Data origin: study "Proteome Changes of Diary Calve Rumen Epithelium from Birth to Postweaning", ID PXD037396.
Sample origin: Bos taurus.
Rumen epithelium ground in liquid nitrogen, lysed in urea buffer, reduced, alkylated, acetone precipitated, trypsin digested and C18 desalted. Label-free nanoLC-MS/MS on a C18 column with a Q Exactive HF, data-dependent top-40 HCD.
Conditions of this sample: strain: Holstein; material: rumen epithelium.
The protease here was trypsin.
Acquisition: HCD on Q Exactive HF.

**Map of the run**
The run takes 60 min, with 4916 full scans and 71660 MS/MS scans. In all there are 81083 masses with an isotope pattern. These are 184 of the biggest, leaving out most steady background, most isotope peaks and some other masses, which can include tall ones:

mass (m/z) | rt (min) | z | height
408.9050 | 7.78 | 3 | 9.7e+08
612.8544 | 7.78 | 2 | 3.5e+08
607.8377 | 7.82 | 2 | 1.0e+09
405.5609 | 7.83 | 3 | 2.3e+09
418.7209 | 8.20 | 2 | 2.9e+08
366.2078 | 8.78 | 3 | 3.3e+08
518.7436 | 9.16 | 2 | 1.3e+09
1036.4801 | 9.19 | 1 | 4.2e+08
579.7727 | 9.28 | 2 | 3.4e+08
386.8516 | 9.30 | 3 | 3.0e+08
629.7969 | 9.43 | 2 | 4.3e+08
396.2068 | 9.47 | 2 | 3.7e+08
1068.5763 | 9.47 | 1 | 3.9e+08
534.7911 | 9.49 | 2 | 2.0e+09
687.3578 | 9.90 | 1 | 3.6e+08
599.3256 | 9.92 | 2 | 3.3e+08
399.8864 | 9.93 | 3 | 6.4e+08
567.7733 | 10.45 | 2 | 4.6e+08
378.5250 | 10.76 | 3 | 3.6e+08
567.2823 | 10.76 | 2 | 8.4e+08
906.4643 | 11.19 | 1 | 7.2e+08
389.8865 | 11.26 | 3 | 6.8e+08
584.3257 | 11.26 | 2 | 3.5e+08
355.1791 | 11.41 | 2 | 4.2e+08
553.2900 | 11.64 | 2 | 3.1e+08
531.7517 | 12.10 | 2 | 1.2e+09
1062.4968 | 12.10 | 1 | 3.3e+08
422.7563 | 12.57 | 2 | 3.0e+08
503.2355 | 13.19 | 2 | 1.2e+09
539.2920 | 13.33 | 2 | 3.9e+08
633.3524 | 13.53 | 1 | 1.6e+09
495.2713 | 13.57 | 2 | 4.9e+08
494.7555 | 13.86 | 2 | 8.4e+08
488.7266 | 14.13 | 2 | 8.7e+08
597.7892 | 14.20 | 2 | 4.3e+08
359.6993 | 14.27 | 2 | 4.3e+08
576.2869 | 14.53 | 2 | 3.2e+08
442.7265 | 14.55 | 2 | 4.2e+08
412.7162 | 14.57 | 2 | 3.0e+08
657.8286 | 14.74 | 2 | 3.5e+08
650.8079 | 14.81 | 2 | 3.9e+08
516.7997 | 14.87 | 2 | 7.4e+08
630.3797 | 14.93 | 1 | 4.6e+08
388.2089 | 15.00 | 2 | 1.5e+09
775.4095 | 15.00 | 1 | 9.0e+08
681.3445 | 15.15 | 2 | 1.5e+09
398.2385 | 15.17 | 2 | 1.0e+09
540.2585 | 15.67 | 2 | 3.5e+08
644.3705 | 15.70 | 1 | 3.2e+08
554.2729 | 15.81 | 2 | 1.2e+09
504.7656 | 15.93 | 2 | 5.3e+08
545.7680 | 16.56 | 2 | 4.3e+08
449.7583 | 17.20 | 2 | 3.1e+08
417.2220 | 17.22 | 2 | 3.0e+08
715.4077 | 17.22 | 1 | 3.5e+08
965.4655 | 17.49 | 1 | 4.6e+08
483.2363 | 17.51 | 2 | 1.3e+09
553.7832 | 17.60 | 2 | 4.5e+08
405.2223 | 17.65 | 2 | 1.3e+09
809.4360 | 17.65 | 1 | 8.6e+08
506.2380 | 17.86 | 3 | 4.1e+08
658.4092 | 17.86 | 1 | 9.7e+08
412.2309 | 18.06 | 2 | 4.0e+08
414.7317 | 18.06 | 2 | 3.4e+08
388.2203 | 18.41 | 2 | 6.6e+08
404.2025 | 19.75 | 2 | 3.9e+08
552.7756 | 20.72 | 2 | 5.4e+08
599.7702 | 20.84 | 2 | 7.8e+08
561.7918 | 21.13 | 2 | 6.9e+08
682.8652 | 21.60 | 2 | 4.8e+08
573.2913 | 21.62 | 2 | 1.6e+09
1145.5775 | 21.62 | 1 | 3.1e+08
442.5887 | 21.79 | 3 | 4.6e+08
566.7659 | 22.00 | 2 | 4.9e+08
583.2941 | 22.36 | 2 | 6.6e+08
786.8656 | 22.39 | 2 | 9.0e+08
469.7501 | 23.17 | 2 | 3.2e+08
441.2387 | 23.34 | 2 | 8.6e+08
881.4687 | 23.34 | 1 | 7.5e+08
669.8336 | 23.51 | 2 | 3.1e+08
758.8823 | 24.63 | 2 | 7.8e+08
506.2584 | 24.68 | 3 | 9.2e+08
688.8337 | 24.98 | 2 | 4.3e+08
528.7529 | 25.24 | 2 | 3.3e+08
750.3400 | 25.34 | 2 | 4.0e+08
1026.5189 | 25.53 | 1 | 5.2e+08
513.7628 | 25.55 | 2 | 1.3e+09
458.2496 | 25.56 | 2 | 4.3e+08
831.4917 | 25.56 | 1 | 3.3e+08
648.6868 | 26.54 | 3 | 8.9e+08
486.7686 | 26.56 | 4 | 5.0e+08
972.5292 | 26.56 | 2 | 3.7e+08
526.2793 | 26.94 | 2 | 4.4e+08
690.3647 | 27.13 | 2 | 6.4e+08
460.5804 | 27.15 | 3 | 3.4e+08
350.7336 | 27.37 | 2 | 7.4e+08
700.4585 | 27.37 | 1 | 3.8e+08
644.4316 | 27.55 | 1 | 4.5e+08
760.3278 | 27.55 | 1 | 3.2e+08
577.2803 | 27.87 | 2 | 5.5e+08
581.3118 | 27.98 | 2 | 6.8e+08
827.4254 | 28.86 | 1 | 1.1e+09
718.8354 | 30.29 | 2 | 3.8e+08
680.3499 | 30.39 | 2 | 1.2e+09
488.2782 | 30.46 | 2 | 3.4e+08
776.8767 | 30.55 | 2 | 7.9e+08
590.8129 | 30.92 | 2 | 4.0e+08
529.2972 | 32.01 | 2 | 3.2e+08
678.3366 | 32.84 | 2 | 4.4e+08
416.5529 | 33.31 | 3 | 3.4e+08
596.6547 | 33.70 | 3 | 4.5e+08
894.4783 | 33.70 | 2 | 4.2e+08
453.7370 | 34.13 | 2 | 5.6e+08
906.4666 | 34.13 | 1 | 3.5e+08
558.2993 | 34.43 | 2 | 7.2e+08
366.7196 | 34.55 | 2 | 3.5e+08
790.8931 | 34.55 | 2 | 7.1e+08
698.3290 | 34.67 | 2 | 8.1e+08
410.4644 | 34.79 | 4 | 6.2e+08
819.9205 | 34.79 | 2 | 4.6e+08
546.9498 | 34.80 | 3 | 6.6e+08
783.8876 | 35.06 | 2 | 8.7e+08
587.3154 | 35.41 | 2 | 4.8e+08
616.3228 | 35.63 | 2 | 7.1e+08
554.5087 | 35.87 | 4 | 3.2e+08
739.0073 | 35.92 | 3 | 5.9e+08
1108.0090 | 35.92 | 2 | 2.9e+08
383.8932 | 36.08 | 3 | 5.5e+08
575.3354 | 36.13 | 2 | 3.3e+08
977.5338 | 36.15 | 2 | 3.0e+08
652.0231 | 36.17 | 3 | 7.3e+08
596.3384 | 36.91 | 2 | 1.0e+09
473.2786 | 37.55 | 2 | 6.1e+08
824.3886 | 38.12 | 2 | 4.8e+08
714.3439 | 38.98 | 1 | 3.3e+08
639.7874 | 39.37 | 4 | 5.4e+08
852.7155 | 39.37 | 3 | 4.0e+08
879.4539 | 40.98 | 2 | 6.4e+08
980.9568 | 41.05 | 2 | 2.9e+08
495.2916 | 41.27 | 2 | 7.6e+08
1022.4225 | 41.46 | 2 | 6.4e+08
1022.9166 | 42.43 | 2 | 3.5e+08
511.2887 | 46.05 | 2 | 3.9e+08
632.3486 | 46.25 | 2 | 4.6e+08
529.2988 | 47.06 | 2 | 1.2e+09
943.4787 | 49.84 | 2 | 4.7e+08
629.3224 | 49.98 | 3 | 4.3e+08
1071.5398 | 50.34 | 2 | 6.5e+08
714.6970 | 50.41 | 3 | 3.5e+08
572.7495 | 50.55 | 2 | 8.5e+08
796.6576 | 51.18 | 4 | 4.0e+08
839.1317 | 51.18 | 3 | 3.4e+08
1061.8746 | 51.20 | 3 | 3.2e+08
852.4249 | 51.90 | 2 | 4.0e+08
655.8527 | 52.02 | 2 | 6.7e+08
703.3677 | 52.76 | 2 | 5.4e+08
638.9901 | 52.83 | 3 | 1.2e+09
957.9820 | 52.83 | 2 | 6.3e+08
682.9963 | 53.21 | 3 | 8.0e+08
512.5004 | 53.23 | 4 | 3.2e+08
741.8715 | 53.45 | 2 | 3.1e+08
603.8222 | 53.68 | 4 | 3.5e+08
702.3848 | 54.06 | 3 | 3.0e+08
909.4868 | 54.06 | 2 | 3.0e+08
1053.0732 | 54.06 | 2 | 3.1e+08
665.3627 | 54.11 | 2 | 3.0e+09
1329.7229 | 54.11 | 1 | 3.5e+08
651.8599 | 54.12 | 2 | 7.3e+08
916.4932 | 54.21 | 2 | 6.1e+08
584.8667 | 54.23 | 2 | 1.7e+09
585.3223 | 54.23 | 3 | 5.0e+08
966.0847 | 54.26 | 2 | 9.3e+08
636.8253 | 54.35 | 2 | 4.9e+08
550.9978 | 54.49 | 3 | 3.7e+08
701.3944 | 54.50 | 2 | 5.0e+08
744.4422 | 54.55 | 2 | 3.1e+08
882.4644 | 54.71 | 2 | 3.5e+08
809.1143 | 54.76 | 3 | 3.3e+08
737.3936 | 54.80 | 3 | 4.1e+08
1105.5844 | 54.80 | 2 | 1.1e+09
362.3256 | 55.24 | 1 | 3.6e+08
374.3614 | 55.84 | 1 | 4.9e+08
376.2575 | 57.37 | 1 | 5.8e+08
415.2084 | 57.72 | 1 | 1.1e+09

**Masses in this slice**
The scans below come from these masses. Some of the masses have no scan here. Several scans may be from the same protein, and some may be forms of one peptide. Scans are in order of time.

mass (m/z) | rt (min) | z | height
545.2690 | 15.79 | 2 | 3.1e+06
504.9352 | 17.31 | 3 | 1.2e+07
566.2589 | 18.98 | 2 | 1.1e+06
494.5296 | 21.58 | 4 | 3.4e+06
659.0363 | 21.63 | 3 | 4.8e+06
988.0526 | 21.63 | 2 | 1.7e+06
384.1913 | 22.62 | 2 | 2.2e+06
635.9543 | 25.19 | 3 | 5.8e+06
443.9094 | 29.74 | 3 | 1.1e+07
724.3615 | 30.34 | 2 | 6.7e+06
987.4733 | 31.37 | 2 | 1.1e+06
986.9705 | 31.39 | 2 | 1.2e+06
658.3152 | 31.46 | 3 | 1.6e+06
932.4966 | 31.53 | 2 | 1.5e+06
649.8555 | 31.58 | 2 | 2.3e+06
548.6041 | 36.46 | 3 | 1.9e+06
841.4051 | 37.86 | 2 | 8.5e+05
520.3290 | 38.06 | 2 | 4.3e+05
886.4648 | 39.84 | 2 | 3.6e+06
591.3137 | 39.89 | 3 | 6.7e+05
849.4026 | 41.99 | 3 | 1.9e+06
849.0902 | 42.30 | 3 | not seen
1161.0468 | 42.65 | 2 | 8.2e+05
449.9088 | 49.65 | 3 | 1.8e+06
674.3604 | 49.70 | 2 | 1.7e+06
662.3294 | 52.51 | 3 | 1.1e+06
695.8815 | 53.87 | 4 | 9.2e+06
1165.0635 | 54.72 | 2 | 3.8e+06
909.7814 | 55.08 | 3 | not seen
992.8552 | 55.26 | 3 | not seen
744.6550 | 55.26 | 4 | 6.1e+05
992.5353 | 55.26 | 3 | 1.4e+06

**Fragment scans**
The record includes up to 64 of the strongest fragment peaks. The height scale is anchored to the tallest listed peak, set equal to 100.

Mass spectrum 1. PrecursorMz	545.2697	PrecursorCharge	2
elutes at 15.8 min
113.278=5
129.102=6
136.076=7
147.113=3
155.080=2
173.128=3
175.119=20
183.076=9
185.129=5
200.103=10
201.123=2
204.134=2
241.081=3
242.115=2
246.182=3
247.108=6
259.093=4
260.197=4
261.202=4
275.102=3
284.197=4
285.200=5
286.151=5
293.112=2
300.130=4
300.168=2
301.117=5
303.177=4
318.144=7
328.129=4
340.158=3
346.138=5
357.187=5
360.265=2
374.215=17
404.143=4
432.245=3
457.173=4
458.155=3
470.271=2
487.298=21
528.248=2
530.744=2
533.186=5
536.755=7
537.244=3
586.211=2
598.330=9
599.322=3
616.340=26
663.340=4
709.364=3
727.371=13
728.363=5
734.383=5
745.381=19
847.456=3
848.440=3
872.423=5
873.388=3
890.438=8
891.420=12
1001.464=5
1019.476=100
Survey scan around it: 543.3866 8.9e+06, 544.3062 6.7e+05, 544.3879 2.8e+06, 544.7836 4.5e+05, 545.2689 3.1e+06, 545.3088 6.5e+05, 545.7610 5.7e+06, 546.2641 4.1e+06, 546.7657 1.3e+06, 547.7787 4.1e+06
Peptide candidates:
* AQYEQ[-17.0265]IAQR (prob. 70%)
Marked peaks: y4+ = 487.298, y1+ = 175.119, y3+ = 374.215, y6+ = 727.371, b2+ = 200.103, y5+ = 598.330, b2-NH3+ = 183.076, y7+ = 890.438, prec-NH3++ = 536.755, imm. Y = 136.076, b3-NH3+ = 346.138, y7-H2O+ = 872.423, y3-NH3+ = 357.187, y8-NH3+ = 1001.464, y2-NH3+ = 286.151, y2+ = 303.177, YEQ[-17.0265] internal = 404.143, y6-H2O+ = 709.364, y4-NH3+ = 470.271, b5-NH3+ = 586.211

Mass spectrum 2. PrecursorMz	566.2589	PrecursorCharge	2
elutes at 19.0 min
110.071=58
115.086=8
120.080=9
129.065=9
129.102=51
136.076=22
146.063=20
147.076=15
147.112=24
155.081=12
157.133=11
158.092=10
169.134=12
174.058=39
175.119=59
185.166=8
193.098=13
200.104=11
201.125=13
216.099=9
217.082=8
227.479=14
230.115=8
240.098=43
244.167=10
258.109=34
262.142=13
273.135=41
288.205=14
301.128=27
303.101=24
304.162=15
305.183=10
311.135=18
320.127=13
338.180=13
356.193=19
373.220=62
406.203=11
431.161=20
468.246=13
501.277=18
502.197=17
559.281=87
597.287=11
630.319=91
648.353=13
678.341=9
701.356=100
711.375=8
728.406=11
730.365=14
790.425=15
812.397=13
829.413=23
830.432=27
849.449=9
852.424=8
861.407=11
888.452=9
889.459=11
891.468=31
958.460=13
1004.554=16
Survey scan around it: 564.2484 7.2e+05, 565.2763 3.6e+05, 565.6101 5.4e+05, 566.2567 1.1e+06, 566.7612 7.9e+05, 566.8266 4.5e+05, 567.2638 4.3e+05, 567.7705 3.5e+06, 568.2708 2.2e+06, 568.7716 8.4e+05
Peptide candidates:
* [+42.0106]-MEQAAGEPTR (prob. 99%)
Marked peaks: y7+ = 701.356, y6+ = 630.319, y5+ = 559.281, y3+ = 373.220, y1+ = 175.119, EQ-H2O internal = 240.098, b1+ = 174.058, EQ internal = 258.109, b2+ = 303.101, y8+ = 829.413, b3+ = 431.161, a1+ = 146.063, y3-NH3+ = 356.193, b4+ = 502.197, y9+ = 958.460, y8-NH3+ = 812.397, QA internal = 200.104, y8-H2O++ = 406.203, y1-NH3+ = 158.092, AG internal = 129.065, EQ-CO internal = 230.115
Probably mixed in: KLYNIAAPSR, 2+, precursor 566.83. Ions: y5+ = 501.277, y7+ = 728.406, y8+ = 891.468, y9+ = 1004.554

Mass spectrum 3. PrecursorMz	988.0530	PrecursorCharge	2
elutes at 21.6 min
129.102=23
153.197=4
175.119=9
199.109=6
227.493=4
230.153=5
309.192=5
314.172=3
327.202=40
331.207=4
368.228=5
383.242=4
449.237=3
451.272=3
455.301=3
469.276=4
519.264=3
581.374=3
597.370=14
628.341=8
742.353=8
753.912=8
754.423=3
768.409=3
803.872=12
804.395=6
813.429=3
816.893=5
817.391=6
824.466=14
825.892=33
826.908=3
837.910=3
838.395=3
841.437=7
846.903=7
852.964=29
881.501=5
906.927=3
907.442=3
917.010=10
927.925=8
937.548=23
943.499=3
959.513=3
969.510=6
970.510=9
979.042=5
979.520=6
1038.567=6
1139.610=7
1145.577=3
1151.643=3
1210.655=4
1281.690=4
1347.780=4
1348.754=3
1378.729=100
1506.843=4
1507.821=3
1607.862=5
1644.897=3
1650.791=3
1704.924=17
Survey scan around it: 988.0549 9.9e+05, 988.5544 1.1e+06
Peptide candidates:
* AAKPTKPAASDLPVPAEGVR (prob. 99%)
Marked peaks: y14+ = 1378.729, KPT internal = 327.202, y17++ = 852.964, y9+ = 937.548, y17+ = 1704.924, b6+ = 597.370, y8+ = 824.466, y18++ = 917.010, y1+ = 175.119, y6+ = 628.341, y15++ = 753.912, y11+ = 1139.610, PT internal = 199.109, prec-NH3++ = 979.520, b11+ = 1038.567, b4+ = 368.228, y16+ = 1607.862, KPT-H2O internal = 309.192, prec-H2O++ = 979.042, y15+ = 1506.843, b5+ = 469.276, y13+ = 1281.690, y3+ = 331.207, b14+ = 1347.780, y12+ = 1210.655, b12+ = 1151.643, KPTK internal = 455.301, b5-H2O+ = 451.272, b17+ = 1644.897

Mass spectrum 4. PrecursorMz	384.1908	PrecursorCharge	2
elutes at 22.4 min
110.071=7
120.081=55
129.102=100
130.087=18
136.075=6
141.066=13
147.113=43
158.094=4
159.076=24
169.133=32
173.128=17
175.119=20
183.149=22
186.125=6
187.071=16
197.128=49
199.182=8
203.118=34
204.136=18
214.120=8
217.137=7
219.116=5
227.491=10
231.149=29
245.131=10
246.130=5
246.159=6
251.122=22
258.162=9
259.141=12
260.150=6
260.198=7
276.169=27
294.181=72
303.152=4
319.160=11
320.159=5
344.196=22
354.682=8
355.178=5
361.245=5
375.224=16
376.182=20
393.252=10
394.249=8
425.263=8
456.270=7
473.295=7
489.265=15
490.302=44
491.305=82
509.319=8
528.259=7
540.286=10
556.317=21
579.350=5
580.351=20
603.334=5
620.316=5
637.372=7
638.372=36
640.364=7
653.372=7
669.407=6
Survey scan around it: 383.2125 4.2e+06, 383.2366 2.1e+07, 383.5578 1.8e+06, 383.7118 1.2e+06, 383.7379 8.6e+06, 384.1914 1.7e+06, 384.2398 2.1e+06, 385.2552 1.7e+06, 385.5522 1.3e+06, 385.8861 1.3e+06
Peptide candidates:
* FMIGN[+0.9840]GK (prob. 95%)
Marked peaks: y1-H2O+ = 129.102, imm. F = 120.081, y1+ = 147.113, a2+ = 251.122, y4+ = 376.182, y1-NH3+ = 130.087, y2+ = 204.136, y5+ = 489.265, y3+ = 319.160, y2-H2O+ = 186.125, y6+ = 620.316

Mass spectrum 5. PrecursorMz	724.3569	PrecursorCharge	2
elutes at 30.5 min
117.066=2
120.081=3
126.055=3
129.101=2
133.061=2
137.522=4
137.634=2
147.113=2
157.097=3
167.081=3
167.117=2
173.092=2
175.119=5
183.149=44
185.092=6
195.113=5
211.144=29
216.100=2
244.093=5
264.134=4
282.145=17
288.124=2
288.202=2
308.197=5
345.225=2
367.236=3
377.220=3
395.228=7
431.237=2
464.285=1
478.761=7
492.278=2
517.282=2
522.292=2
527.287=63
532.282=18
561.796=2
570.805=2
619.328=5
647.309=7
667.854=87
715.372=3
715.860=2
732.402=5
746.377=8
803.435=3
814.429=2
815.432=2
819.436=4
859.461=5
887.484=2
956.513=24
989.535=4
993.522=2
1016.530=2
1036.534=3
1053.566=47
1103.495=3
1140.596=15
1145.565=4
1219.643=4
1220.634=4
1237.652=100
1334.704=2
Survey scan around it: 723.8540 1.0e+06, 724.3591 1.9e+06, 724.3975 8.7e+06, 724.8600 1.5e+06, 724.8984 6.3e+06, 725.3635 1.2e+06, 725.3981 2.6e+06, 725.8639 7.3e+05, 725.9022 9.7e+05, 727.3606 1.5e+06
Peptide candidates:
* DQSQGLSPAQAFAK (prob. 90%)
Marked peaks: y7+ = 732.402, b2+ = 244.093, y8+ = 819.436, y10+ = 989.535, imm. F = 120.081, y7-NH3+ = 715.372, y1+ = 147.113, a2+ = 216.100, y1-H2O+ = 129.101

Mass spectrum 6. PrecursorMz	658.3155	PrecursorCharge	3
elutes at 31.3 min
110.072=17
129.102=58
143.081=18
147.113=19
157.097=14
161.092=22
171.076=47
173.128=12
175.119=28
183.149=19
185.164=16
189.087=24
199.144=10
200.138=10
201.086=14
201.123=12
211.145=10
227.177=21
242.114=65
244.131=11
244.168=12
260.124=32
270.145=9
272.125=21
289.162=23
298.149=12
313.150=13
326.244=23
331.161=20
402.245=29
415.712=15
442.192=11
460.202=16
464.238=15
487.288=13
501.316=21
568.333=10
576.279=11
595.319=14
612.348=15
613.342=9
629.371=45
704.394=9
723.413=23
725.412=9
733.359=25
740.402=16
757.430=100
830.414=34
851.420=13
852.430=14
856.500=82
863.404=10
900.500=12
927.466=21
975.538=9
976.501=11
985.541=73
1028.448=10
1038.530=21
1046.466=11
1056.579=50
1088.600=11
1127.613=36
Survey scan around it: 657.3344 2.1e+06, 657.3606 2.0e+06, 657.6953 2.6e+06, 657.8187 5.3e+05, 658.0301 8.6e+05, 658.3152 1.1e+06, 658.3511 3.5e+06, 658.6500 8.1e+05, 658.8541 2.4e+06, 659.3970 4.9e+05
Peptide candidates:
* GVSTVFHC[+57.0215]ASPPPFNNNK (prob. 90%)
Marked peaks: a2+ = 129.102, y7+ = 830.414, y6+ = 733.359, y8+ = 927.466, y1+ = 147.113, imm. H = 110.072, y8++ = 464.238, y7++ = 415.712, b2+ = 157.097, b10+ = 1046.466, b3+ = 244.131
Probably mixed in: STAAEVQQVLNR, 2+, precursor 658.35. Ions: y1+ = 175.119, b2+ = 189.087, b3+ = 260.124, y2+ = 289.162, b4+ = 331.161, y3+ = 402.245, b5+ = 460.202, y4+ = 501.316, y5+ = 629.371, y6+ = 757.430, y7+ = 856.500, y8+ = 985.541, y9+ = 1056.579, y10+ = 1127.613

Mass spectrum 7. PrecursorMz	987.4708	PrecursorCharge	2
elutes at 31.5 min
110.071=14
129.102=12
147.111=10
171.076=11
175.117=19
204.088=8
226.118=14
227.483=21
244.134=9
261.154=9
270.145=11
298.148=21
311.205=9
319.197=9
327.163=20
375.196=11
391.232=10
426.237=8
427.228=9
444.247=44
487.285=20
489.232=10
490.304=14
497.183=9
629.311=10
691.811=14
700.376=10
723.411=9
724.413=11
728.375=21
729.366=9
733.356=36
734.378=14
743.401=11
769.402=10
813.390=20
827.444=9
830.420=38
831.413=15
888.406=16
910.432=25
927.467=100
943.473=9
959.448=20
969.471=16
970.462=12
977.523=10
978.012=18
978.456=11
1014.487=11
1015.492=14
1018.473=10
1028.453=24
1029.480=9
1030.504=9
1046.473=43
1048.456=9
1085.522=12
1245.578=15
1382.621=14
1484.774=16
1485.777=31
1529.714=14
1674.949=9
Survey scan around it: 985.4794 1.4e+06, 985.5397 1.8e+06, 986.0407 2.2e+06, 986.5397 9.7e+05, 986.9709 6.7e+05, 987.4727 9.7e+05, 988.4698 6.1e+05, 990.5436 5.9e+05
Peptide candidates:
* GVSTVFHC[+57.0215]ASPPPFNNNK selected as M+1 (prob. 99%)
Marked peaks: y8+ = 927.467, b5+ = 444.247, b10+ = 1046.473, y7+ = 830.420, y6+ = 733.356, y8-NH3+ = 910.432, b10-H2O+ = 1028.453, b7+ = 728.375, b9+ = 959.448, y7-NH3+ = 813.390, b4-H2O+ = 327.163, b8+ = 888.406, y11+ = 1245.578, b3-H2O+ = 226.118, y12+ = 1382.621, imm. H = 110.071, y9+ 13C = 1015.492, y13+ = 1529.714, y12++ = 691.811, a2+ = 129.102, y10+ = 1085.522, prec-NH3++ = 978.456, y3+ = 375.196, y9+ = 1014.487, y4+ = 489.232, a10+ = 1018.473, a7+ = 700.376, y1+ = 147.111, y2+ = 261.154, b3+ = 244.134, b5-H2O+ = 426.237

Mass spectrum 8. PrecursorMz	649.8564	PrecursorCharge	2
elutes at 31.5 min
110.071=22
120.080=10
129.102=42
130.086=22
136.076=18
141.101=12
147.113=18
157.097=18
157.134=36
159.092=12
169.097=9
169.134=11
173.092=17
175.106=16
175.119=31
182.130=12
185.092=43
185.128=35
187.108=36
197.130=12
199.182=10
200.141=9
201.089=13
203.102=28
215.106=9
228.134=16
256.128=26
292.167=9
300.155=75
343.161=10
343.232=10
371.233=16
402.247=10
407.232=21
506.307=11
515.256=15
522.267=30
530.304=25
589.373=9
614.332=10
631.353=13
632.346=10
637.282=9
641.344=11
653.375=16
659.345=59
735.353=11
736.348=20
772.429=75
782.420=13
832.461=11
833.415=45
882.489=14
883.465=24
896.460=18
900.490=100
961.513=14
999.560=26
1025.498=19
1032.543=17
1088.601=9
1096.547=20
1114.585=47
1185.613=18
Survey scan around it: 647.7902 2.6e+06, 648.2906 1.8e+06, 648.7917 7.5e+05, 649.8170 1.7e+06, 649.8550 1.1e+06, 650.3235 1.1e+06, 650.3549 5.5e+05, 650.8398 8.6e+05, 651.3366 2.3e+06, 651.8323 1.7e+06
Peptide candidates:
* LADVQIEQLNR (prob. 99%)
Marked peaks: y7+ = 900.490, y6+ = 772.429, b3+ = 300.155, y5+ = 659.345, y9+ = 1114.585, a2+ = 157.134, b2+ = 185.128, y1+ = 175.119, y8+ = 999.560, y4+ = 530.304, y7-NH3+ = 883.465, y10+ = 1185.613, VQ internal = 228.134, y7-H2O+ = 882.489, prec-NH3++ = 641.344, DVQ internal = 343.161, y3+ = 402.247, VQ-CO internal = 200.141

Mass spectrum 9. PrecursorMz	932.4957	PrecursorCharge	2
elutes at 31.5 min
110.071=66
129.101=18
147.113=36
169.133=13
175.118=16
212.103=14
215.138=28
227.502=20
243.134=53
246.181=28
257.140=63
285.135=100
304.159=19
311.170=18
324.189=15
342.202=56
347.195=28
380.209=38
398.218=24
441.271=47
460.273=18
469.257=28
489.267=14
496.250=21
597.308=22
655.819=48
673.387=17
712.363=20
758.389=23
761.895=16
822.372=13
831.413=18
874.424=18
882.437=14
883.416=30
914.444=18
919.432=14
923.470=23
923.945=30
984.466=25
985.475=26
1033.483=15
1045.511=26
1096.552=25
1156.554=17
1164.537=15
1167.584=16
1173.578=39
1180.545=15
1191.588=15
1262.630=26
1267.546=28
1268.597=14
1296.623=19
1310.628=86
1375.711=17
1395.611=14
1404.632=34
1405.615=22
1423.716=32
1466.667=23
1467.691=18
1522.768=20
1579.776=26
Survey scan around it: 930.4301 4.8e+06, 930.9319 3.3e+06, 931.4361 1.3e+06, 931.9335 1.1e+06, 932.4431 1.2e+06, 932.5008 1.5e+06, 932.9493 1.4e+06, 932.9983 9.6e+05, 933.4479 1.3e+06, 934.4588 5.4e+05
Peptide candidates:
* EIVVIHQDQEALNEVK (prob. 99%)
Marked peaks: y11+ = 1310.628, imm. H = 110.071, b3+ = 342.202, b2+ = 243.134, y11++ = 655.819, b4+ = 441.271, y10+ = 1173.578, y1+ = 147.113, y12+ = 1423.716, a2+ = 215.138, y2+ = 246.181, b11+ = 1262.630, y9+ = 1045.511, y12++ = 712.363, y13+ = 1522.768, y1-H2O+ = 129.101, y10-NH3+ = 1156.554, b12+ = 1375.711, y6+ = 673.387, y13++ = 761.895, b10+ = 1191.588, b3-H2O+ = 324.189, y4+ = 489.267

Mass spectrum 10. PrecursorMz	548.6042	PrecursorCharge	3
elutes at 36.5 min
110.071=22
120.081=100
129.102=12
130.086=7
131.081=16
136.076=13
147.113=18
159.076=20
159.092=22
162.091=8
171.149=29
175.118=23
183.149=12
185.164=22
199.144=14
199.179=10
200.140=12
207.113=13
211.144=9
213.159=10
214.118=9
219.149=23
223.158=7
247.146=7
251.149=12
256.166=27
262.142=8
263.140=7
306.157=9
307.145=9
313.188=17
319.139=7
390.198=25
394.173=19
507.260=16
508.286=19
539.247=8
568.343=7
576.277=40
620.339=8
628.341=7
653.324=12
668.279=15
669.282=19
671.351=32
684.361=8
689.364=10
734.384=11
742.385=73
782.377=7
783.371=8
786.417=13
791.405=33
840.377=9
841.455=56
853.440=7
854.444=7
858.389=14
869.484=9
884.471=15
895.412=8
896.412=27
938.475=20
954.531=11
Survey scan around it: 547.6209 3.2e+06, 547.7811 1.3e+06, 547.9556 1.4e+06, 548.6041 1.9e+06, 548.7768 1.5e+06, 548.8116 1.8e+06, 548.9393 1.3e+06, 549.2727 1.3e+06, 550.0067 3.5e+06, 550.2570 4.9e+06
Peptide candidates:
* FVIHC[+57.0215]NSPIWGADK (prob. 99%)
Marked peaks: imm. F = 120.081, y5+ = 576.277, y6-H2O+ = 671.351, y4+ = 390.198, a2+ = 219.149, imm. W = 159.092, imm. H = 110.071, y1+ = 147.113, b7+ = 858.389, y7+ = 786.417, y1-H2O+ = 129.102, y6+ = 689.364, b7-H2O+ = 840.377, y2+ = 262.142, b2+ = 247.146, y1-NH3+ = 130.086

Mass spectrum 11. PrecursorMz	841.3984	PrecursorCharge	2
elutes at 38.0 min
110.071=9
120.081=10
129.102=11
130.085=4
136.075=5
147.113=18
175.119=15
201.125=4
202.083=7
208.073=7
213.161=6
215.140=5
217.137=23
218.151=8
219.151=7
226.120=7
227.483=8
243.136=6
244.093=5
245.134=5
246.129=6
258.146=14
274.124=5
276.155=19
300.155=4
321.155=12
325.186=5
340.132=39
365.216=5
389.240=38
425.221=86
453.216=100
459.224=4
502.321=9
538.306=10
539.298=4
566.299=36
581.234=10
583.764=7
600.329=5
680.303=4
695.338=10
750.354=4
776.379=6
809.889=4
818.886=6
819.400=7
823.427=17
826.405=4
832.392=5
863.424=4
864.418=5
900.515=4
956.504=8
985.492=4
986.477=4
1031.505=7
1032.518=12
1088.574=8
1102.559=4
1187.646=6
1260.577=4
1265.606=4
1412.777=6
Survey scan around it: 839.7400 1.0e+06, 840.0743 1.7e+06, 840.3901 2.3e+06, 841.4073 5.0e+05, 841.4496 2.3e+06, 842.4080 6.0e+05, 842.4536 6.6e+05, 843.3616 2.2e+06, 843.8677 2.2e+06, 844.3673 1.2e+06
Peptide candidates: unknown

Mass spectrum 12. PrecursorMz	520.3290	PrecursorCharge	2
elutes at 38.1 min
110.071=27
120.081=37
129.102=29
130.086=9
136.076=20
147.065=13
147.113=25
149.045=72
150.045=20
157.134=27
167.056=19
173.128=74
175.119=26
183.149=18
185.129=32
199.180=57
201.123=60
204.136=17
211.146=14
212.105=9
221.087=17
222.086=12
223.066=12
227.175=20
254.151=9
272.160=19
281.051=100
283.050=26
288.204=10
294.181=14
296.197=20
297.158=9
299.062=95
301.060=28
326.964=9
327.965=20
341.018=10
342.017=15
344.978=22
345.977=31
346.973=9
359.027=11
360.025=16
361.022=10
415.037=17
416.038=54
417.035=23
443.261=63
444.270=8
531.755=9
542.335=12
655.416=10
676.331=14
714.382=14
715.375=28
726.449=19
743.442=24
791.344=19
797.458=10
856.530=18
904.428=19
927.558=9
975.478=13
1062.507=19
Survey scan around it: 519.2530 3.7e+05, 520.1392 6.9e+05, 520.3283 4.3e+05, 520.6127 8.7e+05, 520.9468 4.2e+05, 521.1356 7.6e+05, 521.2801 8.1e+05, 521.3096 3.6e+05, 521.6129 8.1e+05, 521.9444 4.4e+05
Peptide candidates:
* LSLALVPAQK (prob. 99%)
Marked peaks: a2+ = 173.128, y4+ = 443.261, b2+ = 201.123, y1-H2O+ = 129.102, y1+ = 147.113, b3-H2O+ = 296.197, y7+ = 726.449, y5+ = 542.335, y6+ = 655.416, y1-NH3+ = 130.086

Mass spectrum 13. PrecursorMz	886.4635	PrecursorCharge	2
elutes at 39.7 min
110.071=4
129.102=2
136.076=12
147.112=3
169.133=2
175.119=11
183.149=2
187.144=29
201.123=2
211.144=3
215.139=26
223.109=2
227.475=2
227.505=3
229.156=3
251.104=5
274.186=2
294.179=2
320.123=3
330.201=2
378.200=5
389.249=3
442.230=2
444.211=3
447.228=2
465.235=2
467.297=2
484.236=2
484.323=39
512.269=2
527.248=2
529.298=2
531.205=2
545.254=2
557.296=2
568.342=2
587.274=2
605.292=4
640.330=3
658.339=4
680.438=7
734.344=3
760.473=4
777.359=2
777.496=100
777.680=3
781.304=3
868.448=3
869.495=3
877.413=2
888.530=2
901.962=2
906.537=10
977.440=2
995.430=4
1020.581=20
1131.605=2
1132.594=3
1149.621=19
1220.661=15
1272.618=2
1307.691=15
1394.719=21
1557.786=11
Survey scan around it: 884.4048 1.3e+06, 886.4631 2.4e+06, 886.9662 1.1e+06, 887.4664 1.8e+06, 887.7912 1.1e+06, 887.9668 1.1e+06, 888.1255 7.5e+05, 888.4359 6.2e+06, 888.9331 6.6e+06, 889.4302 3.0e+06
Peptide candidates:
* TLYSSAENEPPVPLVR (prob. 99%)
Marked peaks: y7+ = 777.496, y4+ = 484.323, a2+ = 187.144, b2+ = 215.139, y13+ = 1394.719, y9+ = 1020.581, y10+ = 1149.621, y11+ = 1220.661, y12+ = 1307.691, imm. Y = 136.076, y14+ = 1557.786, y1+ = 175.119, y8+ = 906.537, y6+ = 680.438, b3+ = 378.200, YS internal = 251.104, b6-H2O+ = 605.292, y7-NH3+ = 760.473, b9+ = 995.430, y10-NH3+ = 1132.594, PL internal = 211.144, PL-CO internal = 183.149, b4+ = 465.235, y4-NH3+ = 467.297, y10-H2O+ = 1131.605, y8-H2O+ = 888.530, y2+ = 274.186, PPV internal = 294.179, YS-CO internal = 223.109

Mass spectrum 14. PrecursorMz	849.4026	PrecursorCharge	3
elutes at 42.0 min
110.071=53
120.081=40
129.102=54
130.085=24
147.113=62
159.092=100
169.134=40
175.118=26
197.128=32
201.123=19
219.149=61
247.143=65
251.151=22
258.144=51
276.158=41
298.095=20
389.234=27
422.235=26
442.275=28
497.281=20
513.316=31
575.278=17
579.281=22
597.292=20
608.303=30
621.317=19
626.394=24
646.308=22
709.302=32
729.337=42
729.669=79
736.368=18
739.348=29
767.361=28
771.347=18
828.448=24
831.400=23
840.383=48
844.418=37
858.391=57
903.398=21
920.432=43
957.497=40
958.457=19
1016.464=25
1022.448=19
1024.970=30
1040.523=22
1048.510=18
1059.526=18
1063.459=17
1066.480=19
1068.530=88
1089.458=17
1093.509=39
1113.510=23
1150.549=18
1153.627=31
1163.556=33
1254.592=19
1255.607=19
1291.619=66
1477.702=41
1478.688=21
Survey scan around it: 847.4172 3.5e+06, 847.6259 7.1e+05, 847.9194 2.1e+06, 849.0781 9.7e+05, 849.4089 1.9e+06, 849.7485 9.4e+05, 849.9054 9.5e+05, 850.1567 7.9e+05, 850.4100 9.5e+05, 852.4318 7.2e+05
Peptide candidates:
* FVIHC[+57.0215]NSPIWGADKC[+57.0215]EELLEK selected as M+1 (prob. 90%)
Marked peaks: imm. W = 159.092, b9+ = 1068.530, y18+++ 13C = 729.669, y11+ = 1291.619, b2+ = 247.143, y1+ = 147.113, a2+ = 219.149, b7+ = 858.391, y1-H2O+ = 129.102, imm. H = 110.071, y2-H2O+ = 258.144, b7-H2O+ = 840.383, y7+ = 920.432, y18+++ = 729.337, y12+ = 1477.702, y2+ = 276.158, imm. F = 120.081, y18++ = 1093.509, y14++ = 844.418, y9+ = 1163.556, y17++ = 1024.970, y12++ = 739.348, y3+ = 389.234, y17-NH3++ = 1016.464, y1-NH3+ = 130.085, IH internal = 251.151, y11++ = 646.308, a9+ = 1040.523, y7-NH3+ = 903.398, HC[+57.0215] internal = 298.095, b4+ = 497.281, b17++ = 1022.448, b10+ = 1254.592, b6+ = 771.347

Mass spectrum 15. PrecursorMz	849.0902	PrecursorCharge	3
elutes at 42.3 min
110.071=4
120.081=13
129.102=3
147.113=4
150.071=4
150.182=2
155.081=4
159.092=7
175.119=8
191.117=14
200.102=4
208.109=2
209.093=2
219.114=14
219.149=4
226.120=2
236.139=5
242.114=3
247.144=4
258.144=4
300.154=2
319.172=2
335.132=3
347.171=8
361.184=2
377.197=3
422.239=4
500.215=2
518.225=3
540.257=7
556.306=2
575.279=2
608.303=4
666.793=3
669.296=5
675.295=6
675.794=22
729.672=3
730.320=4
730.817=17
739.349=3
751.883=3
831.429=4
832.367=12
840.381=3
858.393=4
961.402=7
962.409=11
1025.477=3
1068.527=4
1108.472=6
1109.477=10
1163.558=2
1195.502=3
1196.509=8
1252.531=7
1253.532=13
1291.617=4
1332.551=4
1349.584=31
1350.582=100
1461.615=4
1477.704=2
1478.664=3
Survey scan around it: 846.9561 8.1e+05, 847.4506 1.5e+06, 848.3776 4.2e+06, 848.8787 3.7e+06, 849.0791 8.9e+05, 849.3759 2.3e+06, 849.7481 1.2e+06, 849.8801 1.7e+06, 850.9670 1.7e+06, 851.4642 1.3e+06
Compared with scan 10, the neutral mass is about 901.46 Da heavier. Shared peaks include that scan's b2+, b7+ and y1+. Moved by the same mass: scan 10's y5+ to 1477.704 (y12+ here).
Peptide candidates:
* FVIHC[+57.0215]NSPIWGADKC[+57.0215]EELLEK (prob. 90%)
Marked peaks: imm. F = 120.081, imm. W = 159.092, y2-H2O+ = 258.144, y1+ = 147.113, imm. H = 110.071, a2+ = 219.149, b7+ = 858.393, b9+ = 1068.527, y11+ = 1291.617, b2+ = 247.144, b7-H2O+ = 840.381, y1-H2O+ = 129.102, y12++ = 739.349, y12+ = 1477.704, y9+ = 1163.558
Probably mixed in: FAQPGSFEYEYAMR, 2+, precursor 848.37. Ions: y1+ = 175.119, b2+ = 219.114, b3+ = 347.171, y3+ = 377.197, y4+ = 540.257, y5+ = 669.296, y6+ = 832.367, y7+ = 961.402, y8+ = 1108.472, y9+ = 1195.502, y10+ = 1252.531, y11+ = 1349.584

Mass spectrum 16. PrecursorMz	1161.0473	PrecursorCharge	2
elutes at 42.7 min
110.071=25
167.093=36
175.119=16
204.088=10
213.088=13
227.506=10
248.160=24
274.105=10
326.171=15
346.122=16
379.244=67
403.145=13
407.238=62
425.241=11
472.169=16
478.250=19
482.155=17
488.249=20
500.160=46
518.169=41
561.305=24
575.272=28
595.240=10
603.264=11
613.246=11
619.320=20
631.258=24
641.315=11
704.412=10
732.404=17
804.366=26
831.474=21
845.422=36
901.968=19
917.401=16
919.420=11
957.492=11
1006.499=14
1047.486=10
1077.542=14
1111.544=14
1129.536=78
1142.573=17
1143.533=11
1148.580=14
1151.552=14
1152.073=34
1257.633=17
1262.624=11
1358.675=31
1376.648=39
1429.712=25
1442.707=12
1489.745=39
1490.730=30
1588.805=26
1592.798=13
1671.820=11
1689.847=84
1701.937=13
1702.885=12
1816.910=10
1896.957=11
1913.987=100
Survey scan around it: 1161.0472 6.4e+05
Peptide candidates:
* N[+0.9840]GTEDLPYATKPIDYYTETK selected as M+1 (prob. 90%)
Marked peaks: y14+ = 1689.847, y9+ = 1129.536, b5-H2O+ = 500.160, b5+ = 518.169, y14++ = 845.422, y11+ = 1358.675, y6+ = 804.366, y12+ = 1429.712, y2+ = 248.160, PYATK internal = 561.305, b6+ = 631.258, y4+ = 478.250, y15++ = 901.968, y10+ = 1257.633, TED internal = 346.122, DLP internal = 326.171, y9-H2O+ = 1111.544, prec-H2O++ = 1151.552, y13+ = 1592.798, b4+ = 403.145, b6-H2O+ = 613.246, y14-H2O+ = 1671.820, a6+ = 603.264, y7+ = 919.420, y5+ = 641.315, b3+ = 274.105

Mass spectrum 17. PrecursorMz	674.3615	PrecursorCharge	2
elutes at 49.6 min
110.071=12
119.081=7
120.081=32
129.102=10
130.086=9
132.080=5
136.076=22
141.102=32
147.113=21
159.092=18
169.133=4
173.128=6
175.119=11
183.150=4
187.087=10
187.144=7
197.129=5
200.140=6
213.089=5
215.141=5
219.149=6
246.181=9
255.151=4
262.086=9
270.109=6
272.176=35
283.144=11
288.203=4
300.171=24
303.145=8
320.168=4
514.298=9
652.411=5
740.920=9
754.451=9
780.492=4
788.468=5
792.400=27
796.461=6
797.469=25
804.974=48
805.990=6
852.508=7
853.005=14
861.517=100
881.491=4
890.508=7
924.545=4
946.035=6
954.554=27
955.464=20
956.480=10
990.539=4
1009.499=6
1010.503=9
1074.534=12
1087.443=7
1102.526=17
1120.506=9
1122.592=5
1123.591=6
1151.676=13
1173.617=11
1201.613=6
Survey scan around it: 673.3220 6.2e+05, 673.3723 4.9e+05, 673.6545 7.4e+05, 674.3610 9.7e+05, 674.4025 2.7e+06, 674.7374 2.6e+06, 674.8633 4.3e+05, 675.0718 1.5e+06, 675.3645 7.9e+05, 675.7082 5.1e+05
Peptide candidates:
* YRPLFDYFVK (prob. 99%)
Marked peaks: imm. F = 120.081, b6+ = 792.400, imm. Y = 136.076, y1+ = 147.113, b7+ = 955.464, b8+ = 1102.526, a8+ = 1074.534, y1-H2O+ = 129.102, y1-NH3+ = 130.086, y2+ = 246.181, b2-NH3+ = 303.145, b9+ = 1201.613, b2+ = 320.168

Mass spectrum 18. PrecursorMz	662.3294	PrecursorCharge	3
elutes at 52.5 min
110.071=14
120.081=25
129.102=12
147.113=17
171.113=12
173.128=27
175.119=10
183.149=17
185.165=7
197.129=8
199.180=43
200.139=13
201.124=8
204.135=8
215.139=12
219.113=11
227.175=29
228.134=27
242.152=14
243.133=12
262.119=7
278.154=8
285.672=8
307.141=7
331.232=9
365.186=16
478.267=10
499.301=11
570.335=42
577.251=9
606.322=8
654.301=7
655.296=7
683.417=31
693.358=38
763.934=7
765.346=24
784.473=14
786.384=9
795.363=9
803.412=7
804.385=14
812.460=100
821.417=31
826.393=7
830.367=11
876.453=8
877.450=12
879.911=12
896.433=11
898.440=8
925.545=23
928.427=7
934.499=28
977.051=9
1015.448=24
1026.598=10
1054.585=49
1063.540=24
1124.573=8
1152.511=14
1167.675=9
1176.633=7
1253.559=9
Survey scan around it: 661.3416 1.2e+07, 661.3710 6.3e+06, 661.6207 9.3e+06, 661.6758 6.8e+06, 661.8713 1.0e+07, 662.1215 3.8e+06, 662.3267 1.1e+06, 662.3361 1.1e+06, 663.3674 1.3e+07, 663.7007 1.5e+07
Peptide candidates:
* LLVASTFTHSYPFC[+57.0215]WR (prob. 99%)
Marked peaks: a2+ = 199.180, b2+ = 227.175, imm. F = 120.081, y5+ = 765.346, y7+ = 1015.448, y8+ = 1152.511, imm. H = 110.071, y14++ = 879.911, y13++ = 830.367, y1+ = 175.119, y9+ = 1253.559, y6+ = 928.427

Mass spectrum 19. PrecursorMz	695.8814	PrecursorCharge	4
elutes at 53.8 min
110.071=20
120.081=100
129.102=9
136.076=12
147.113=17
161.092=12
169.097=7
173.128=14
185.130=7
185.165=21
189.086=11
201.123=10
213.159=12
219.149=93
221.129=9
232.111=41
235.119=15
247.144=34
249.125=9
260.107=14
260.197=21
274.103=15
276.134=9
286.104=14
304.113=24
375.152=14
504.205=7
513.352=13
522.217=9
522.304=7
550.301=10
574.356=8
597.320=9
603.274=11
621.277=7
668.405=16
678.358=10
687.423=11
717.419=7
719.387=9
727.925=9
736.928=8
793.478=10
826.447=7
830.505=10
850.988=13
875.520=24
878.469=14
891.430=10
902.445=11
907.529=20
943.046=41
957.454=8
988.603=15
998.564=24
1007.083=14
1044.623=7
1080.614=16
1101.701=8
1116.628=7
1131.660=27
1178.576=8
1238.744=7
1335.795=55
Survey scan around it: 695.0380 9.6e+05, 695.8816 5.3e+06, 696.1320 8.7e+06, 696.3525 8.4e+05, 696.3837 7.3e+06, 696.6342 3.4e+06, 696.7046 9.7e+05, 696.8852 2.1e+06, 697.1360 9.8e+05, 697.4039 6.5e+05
Peptide candidates:
* VFTSDAFQALDLHPHLISTINTVLK (prob. 99%)
Marked peaks: imm. F = 120.081, a2+ = 219.149, y12+ = 1335.795, y17++ = 943.046, b2+ = 247.144, y18-NH3++ = 998.564, TSD internal = 304.113, y8+ = 875.520, VL-CO internal = 185.165, y2+ = 260.197, imm. H = 110.071, y16++ = 907.529, y1+ = 147.113, y19++ = 1080.614, y12++ = 668.405, y9+ = 988.603, SDA internal = 274.103, HP internal = 235.119, TSDA internal = 375.152, IS-CO internal = 173.128, y18++ = 1007.083, TSD-H2O internal = 286.104, y15++ = 850.988, VL internal = 213.159, TS-CO internal = 161.092, b6-H2O+ = 603.274, TS internal = 189.086, IS internal = 201.123, y14++ = 793.478, y1-H2O+ = 129.102, y13-H2O++ = 727.925, FT-CO internal = 221.129, FT internal = 249.125, FQ internal = 276.134, y5+ = 574.356, y13++ = 736.928, y10+ = 1101.701, AL internal = 185.130, y11+ = 1238.744

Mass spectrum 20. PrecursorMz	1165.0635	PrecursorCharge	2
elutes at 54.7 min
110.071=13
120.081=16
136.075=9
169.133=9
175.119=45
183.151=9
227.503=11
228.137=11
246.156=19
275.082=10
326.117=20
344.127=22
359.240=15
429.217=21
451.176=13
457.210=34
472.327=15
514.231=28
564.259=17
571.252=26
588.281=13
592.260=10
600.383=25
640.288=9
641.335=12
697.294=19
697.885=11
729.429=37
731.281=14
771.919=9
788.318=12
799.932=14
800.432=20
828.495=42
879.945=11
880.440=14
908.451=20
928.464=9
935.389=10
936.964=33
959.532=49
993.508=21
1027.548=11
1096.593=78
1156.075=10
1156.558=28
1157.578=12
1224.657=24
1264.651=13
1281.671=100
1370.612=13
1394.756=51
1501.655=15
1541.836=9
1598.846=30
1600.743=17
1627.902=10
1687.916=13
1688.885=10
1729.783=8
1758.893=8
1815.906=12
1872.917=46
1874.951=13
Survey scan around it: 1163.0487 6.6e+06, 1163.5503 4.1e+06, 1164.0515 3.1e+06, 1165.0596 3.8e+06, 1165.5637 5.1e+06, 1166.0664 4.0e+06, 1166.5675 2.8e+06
Peptide candidates:
* C[+39.9949]TVIGGC[+57.0215]GFLGQHMVEQLLAR (prob. 70%)
Marked peaks: y11+ = 1281.671, y9+ = 1096.593, y12+ = 1394.756, y8+ = 959.532, y17+ = 1872.917, y1+ = 175.119, y7+ = 828.495, y6+ = 729.429, b4+ = 457.210, y17++ = 936.964, y14+ = 1598.846, prec-NH3++ = 1156.558, b5+ = 514.231, b6+ = 571.252, y5+ = 600.383, y10+ = 1224.657, b3+ = 344.127, a4+ = 429.217, y18++ = 993.508, y14++ 13C = 800.432, b3-H2O+ = 326.117, y16++ = 908.451, y2+ = 246.156, imm. F = 120.081, y4+ = 472.327, b14+ = 1501.655, y3+ = 359.240, b7+ = 731.281, y14++ = 799.932, y15++ 13C = 880.440, imm. H = 110.071, b13+ = 1370.612, y11-NH3+ = 1264.651, b8+ = 788.318, y11++ = 641.335, y16+ = 1815.906, y12++ = 697.885, y15++ = 879.945, IGG internal = 228.137, b9+ = 935.389, GGC[+57.0215] internal = 275.082, prec-H2O++ = 1156.075, y13+ = 1541.836, y17-NH3++ = 928.464, y15+ = 1758.893, b16+ = 1729.783

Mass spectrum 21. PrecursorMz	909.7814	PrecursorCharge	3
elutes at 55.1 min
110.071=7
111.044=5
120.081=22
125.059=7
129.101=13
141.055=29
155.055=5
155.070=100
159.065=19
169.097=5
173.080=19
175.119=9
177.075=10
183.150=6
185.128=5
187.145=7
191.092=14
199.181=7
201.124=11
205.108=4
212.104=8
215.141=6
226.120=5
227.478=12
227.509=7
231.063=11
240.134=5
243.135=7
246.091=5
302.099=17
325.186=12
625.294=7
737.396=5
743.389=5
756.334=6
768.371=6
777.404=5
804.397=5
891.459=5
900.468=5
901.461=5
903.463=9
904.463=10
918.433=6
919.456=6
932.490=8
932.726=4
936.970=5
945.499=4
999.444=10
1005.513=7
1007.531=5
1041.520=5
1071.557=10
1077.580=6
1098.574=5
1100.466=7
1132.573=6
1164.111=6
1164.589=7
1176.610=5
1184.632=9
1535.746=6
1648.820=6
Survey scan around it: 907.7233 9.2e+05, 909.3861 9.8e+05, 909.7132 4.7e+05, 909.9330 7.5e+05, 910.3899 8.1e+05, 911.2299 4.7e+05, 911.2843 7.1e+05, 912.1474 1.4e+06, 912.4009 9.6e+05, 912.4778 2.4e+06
Peptide candidates:
* VPYPPSYVPAILSELTDQMSFTDR selected as M+1 (prob. 90%)
Marked peaks: imm. F = 120.081, b8+ 13C = 904.463, b10+ = 1071.557, b11+ = 1184.632, y1+ = 175.119, b8+ = 903.463, y9+ = 1100.466, y5+ = 625.294, y6+ = 756.334, b7+ = 804.397

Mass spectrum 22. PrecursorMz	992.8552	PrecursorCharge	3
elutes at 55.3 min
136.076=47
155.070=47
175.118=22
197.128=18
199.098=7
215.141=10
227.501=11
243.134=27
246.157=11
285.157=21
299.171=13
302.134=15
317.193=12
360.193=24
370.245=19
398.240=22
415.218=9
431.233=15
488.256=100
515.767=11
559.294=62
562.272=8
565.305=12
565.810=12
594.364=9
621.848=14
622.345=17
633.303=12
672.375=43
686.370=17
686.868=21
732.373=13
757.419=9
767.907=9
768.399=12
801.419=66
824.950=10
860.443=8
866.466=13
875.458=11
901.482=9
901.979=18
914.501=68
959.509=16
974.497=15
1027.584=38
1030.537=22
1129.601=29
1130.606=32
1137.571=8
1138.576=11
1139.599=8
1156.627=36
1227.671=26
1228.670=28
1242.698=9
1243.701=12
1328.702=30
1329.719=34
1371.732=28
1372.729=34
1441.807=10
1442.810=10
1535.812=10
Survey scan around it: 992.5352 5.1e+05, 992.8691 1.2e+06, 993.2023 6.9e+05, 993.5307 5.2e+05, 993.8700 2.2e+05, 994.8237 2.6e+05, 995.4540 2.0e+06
Peptide candidates:
* IGVGAPVYMAAVLEYLTAEILELAGNAAR selected as M+1 (prob. 65%)
Marked peaks: y5+ = 488.256, y9+ = 914.501, y8+ = 801.419, y6+ = 559.294, imm. Y = 136.076, y7+ = 672.375, y10+ = 1027.584, y11+ = 1156.627, b14+ 13C = 1372.729, b12+ 13C = 1130.606, y13+ = 1328.702, b12+ = 1129.601, b14+ = 1371.732, y12+ 13C = 1228.670, LE internal = 243.134, y12+ = 1227.671, PVY internal = 360.193, b5+ = 398.240, b11+ = 1030.537, y1+ = 175.118, GVGA internal = 285.157, a5+ = 370.245, PV internal = 197.128, b10+ = 959.509, y4+ = 431.233, TAE internal = 302.134, PVYMAA internal = 633.303, b13+ 13C = 1243.701, y3+ = 317.193, y2+ = 246.157, y14+ 13C = 1442.810, y14+ = 1441.807, b7+ = 594.364, LTAE internal = 415.218, b13+ = 1242.698, b8+ = 757.419, PVYMA internal = 562.272, y11-NH3+ = 1139.599

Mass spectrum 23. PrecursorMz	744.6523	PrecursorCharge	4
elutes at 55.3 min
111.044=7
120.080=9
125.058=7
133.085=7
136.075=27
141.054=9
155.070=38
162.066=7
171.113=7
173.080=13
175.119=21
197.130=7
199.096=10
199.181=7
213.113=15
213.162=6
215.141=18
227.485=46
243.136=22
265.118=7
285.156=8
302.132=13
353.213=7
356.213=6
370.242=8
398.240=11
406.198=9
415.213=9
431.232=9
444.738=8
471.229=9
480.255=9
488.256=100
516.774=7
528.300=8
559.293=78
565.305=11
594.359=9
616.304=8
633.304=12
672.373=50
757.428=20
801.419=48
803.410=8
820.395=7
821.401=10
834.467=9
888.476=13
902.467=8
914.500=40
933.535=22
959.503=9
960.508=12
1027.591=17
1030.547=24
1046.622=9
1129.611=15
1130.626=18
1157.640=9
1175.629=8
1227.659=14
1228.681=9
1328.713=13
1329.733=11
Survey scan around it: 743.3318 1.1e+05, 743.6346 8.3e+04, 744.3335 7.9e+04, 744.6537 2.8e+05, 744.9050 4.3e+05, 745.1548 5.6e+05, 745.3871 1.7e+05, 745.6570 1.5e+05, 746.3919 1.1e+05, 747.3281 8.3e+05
Peptide candidates:
* IGVGAPVYMAAVLEYLTAEILELAGNAAR (prob. 99%)
Marked peaks: y5+ = 488.256, y6+ = 559.293, y7+ = 672.373, y8+ = 801.419, y9+ = 914.500, imm. Y = 136.075, b11+ = 1030.547, LE internal = 243.136, y1+ = 175.119, b8+ = 757.428, LT internal = 215.141, y10+ = 1027.591, b12+ = 1129.611, y12+ = 1227.659, y13+ = 1328.713, TAE internal = 302.132, b9+ = 888.476, PVYMAA internal = 633.304, b5+ = 398.240, y5-NH3+ = 471.229, y4+ = 431.232, b7+ = 594.359, LEY internal = 406.198, b10+ = 959.503, GVGA internal = 285.156, a5+ = 370.242, b2+ = 171.113, PV internal = 197.130

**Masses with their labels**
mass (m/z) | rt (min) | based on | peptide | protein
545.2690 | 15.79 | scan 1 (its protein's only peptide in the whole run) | AQYEQ[-17.0265]IAQR (uncertain) | KRT79 (or a close relative), if the peptide is right (rests on one peptide)
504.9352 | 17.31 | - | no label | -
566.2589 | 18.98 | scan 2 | [+42.0106]-MEQAAGEPTR | NSDHL
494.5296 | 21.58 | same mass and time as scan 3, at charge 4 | AAKPTKPAASDLPVPAEGVR | L-caldesmon (Q8HYY3)
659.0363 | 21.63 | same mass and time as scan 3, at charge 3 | AAKPTKPAASDLPVPAEGVR | L-caldesmon (Q8HYY3)
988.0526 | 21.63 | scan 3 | AAKPTKPAASDLPVPAEGVR | L-caldesmon (Q8HYY3)
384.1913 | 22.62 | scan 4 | FMIGN[+0.9840]GK | NSDHL
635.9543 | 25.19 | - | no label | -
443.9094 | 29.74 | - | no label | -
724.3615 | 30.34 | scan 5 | DQSQGLSPAQAFAK | PSMD9
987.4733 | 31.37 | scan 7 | GVSTVFHC[+57.0215]ASPPPFNNNK selected as M+1 | NSDHL
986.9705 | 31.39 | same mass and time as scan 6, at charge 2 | GVSTVFHC[+57.0215]ASPPPFNNNK | NSDHL
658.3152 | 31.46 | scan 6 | GVSTVFHC[+57.0215]ASPPPFNNNK | NSDHL
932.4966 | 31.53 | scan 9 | EIVVIHQDQEALNEVK | IARS1
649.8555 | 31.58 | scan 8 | LADVQIEQLNR | PFDN1
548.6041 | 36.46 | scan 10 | FVIHC[+57.0215]NSPIWGADK | MACROH2A1
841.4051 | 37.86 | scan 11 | no label | -
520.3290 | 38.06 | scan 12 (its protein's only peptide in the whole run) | LSLALVPAQK | CDCP1 (rests on one peptide)
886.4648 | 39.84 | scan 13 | TLYSSAENEPPVPLVR | CA3
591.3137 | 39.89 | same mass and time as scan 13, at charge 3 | TLYSSAENEPPVPLVR | CA3
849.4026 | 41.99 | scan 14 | FVIHC[+57.0215]NSPIWGADKC[+57.0215]EELLEK selected as M+1 | MACROH2A1
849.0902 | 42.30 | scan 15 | FVIHC[+57.0215]NSPIWGADKC[+57.0215]EELLEK | MACROH2A1
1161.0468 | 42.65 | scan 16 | N[+0.9840]GTEDLPYATKPIDYYTETK selected as M+1 | NSDHL
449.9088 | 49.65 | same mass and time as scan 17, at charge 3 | YRPLFDYFVK | IARS1
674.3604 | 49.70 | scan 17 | YRPLFDYFVK | IARS1
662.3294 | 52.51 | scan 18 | LLVASTFTHSYPFC[+57.0215]WR | IARS1
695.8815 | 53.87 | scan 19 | VFTSDAFQALDLHPHLISTINTVLK | DDX31
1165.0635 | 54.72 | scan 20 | C[+39.9949]TVIGGC[+57.0215]GFLGQHMVEQLLAR (uncertain) | NSDHL, if the peptide is right
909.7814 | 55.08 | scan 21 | VPYPPSYVPAILSELTDQMSFTDR selected as M+1 | UGT2A1
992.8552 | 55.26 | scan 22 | IGVGAPVYMAAVLEYLTAEILELAGNAAR selected as M+1 (uncertain) | MACROH2A1, if the peptide is right
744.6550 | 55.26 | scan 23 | IGVGAPVYMAAVLEYLTAEILELAGNAAR | MACROH2A1
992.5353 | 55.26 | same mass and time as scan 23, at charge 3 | IGVGAPVYMAAVLEYLTAEILELAGNAAR | MACROH2A1

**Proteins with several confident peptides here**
- Scans 2, 4, 6, 7 and 16: 4 peptides of Sterol-4-alpha-carboxylate 3-dehydrogenase, decarboxylating (NSDHL, Q3ZBE9). These scans cover residues 1-10, 80-97, 140-159 and 209-215 of its 356 residues. Scan 20 may belong here too.
- Scans 9, 17 and 18: 3 peptides of Isoleucine--tRNA ligase, cytoplasmic (IARS1, A0AAA9TK25). These scans cover residues 305-314, 403-418 and 865-880 of its 1278 residues.
- Scans 10, 14, 15 and 23: 3 peptides of Core histone macro-H2A (MACROH2A1, A0AAA9TLZ5). These scans cover residues 41-69 and 272-292 of its 372 residues. Scan 22 may belong here too.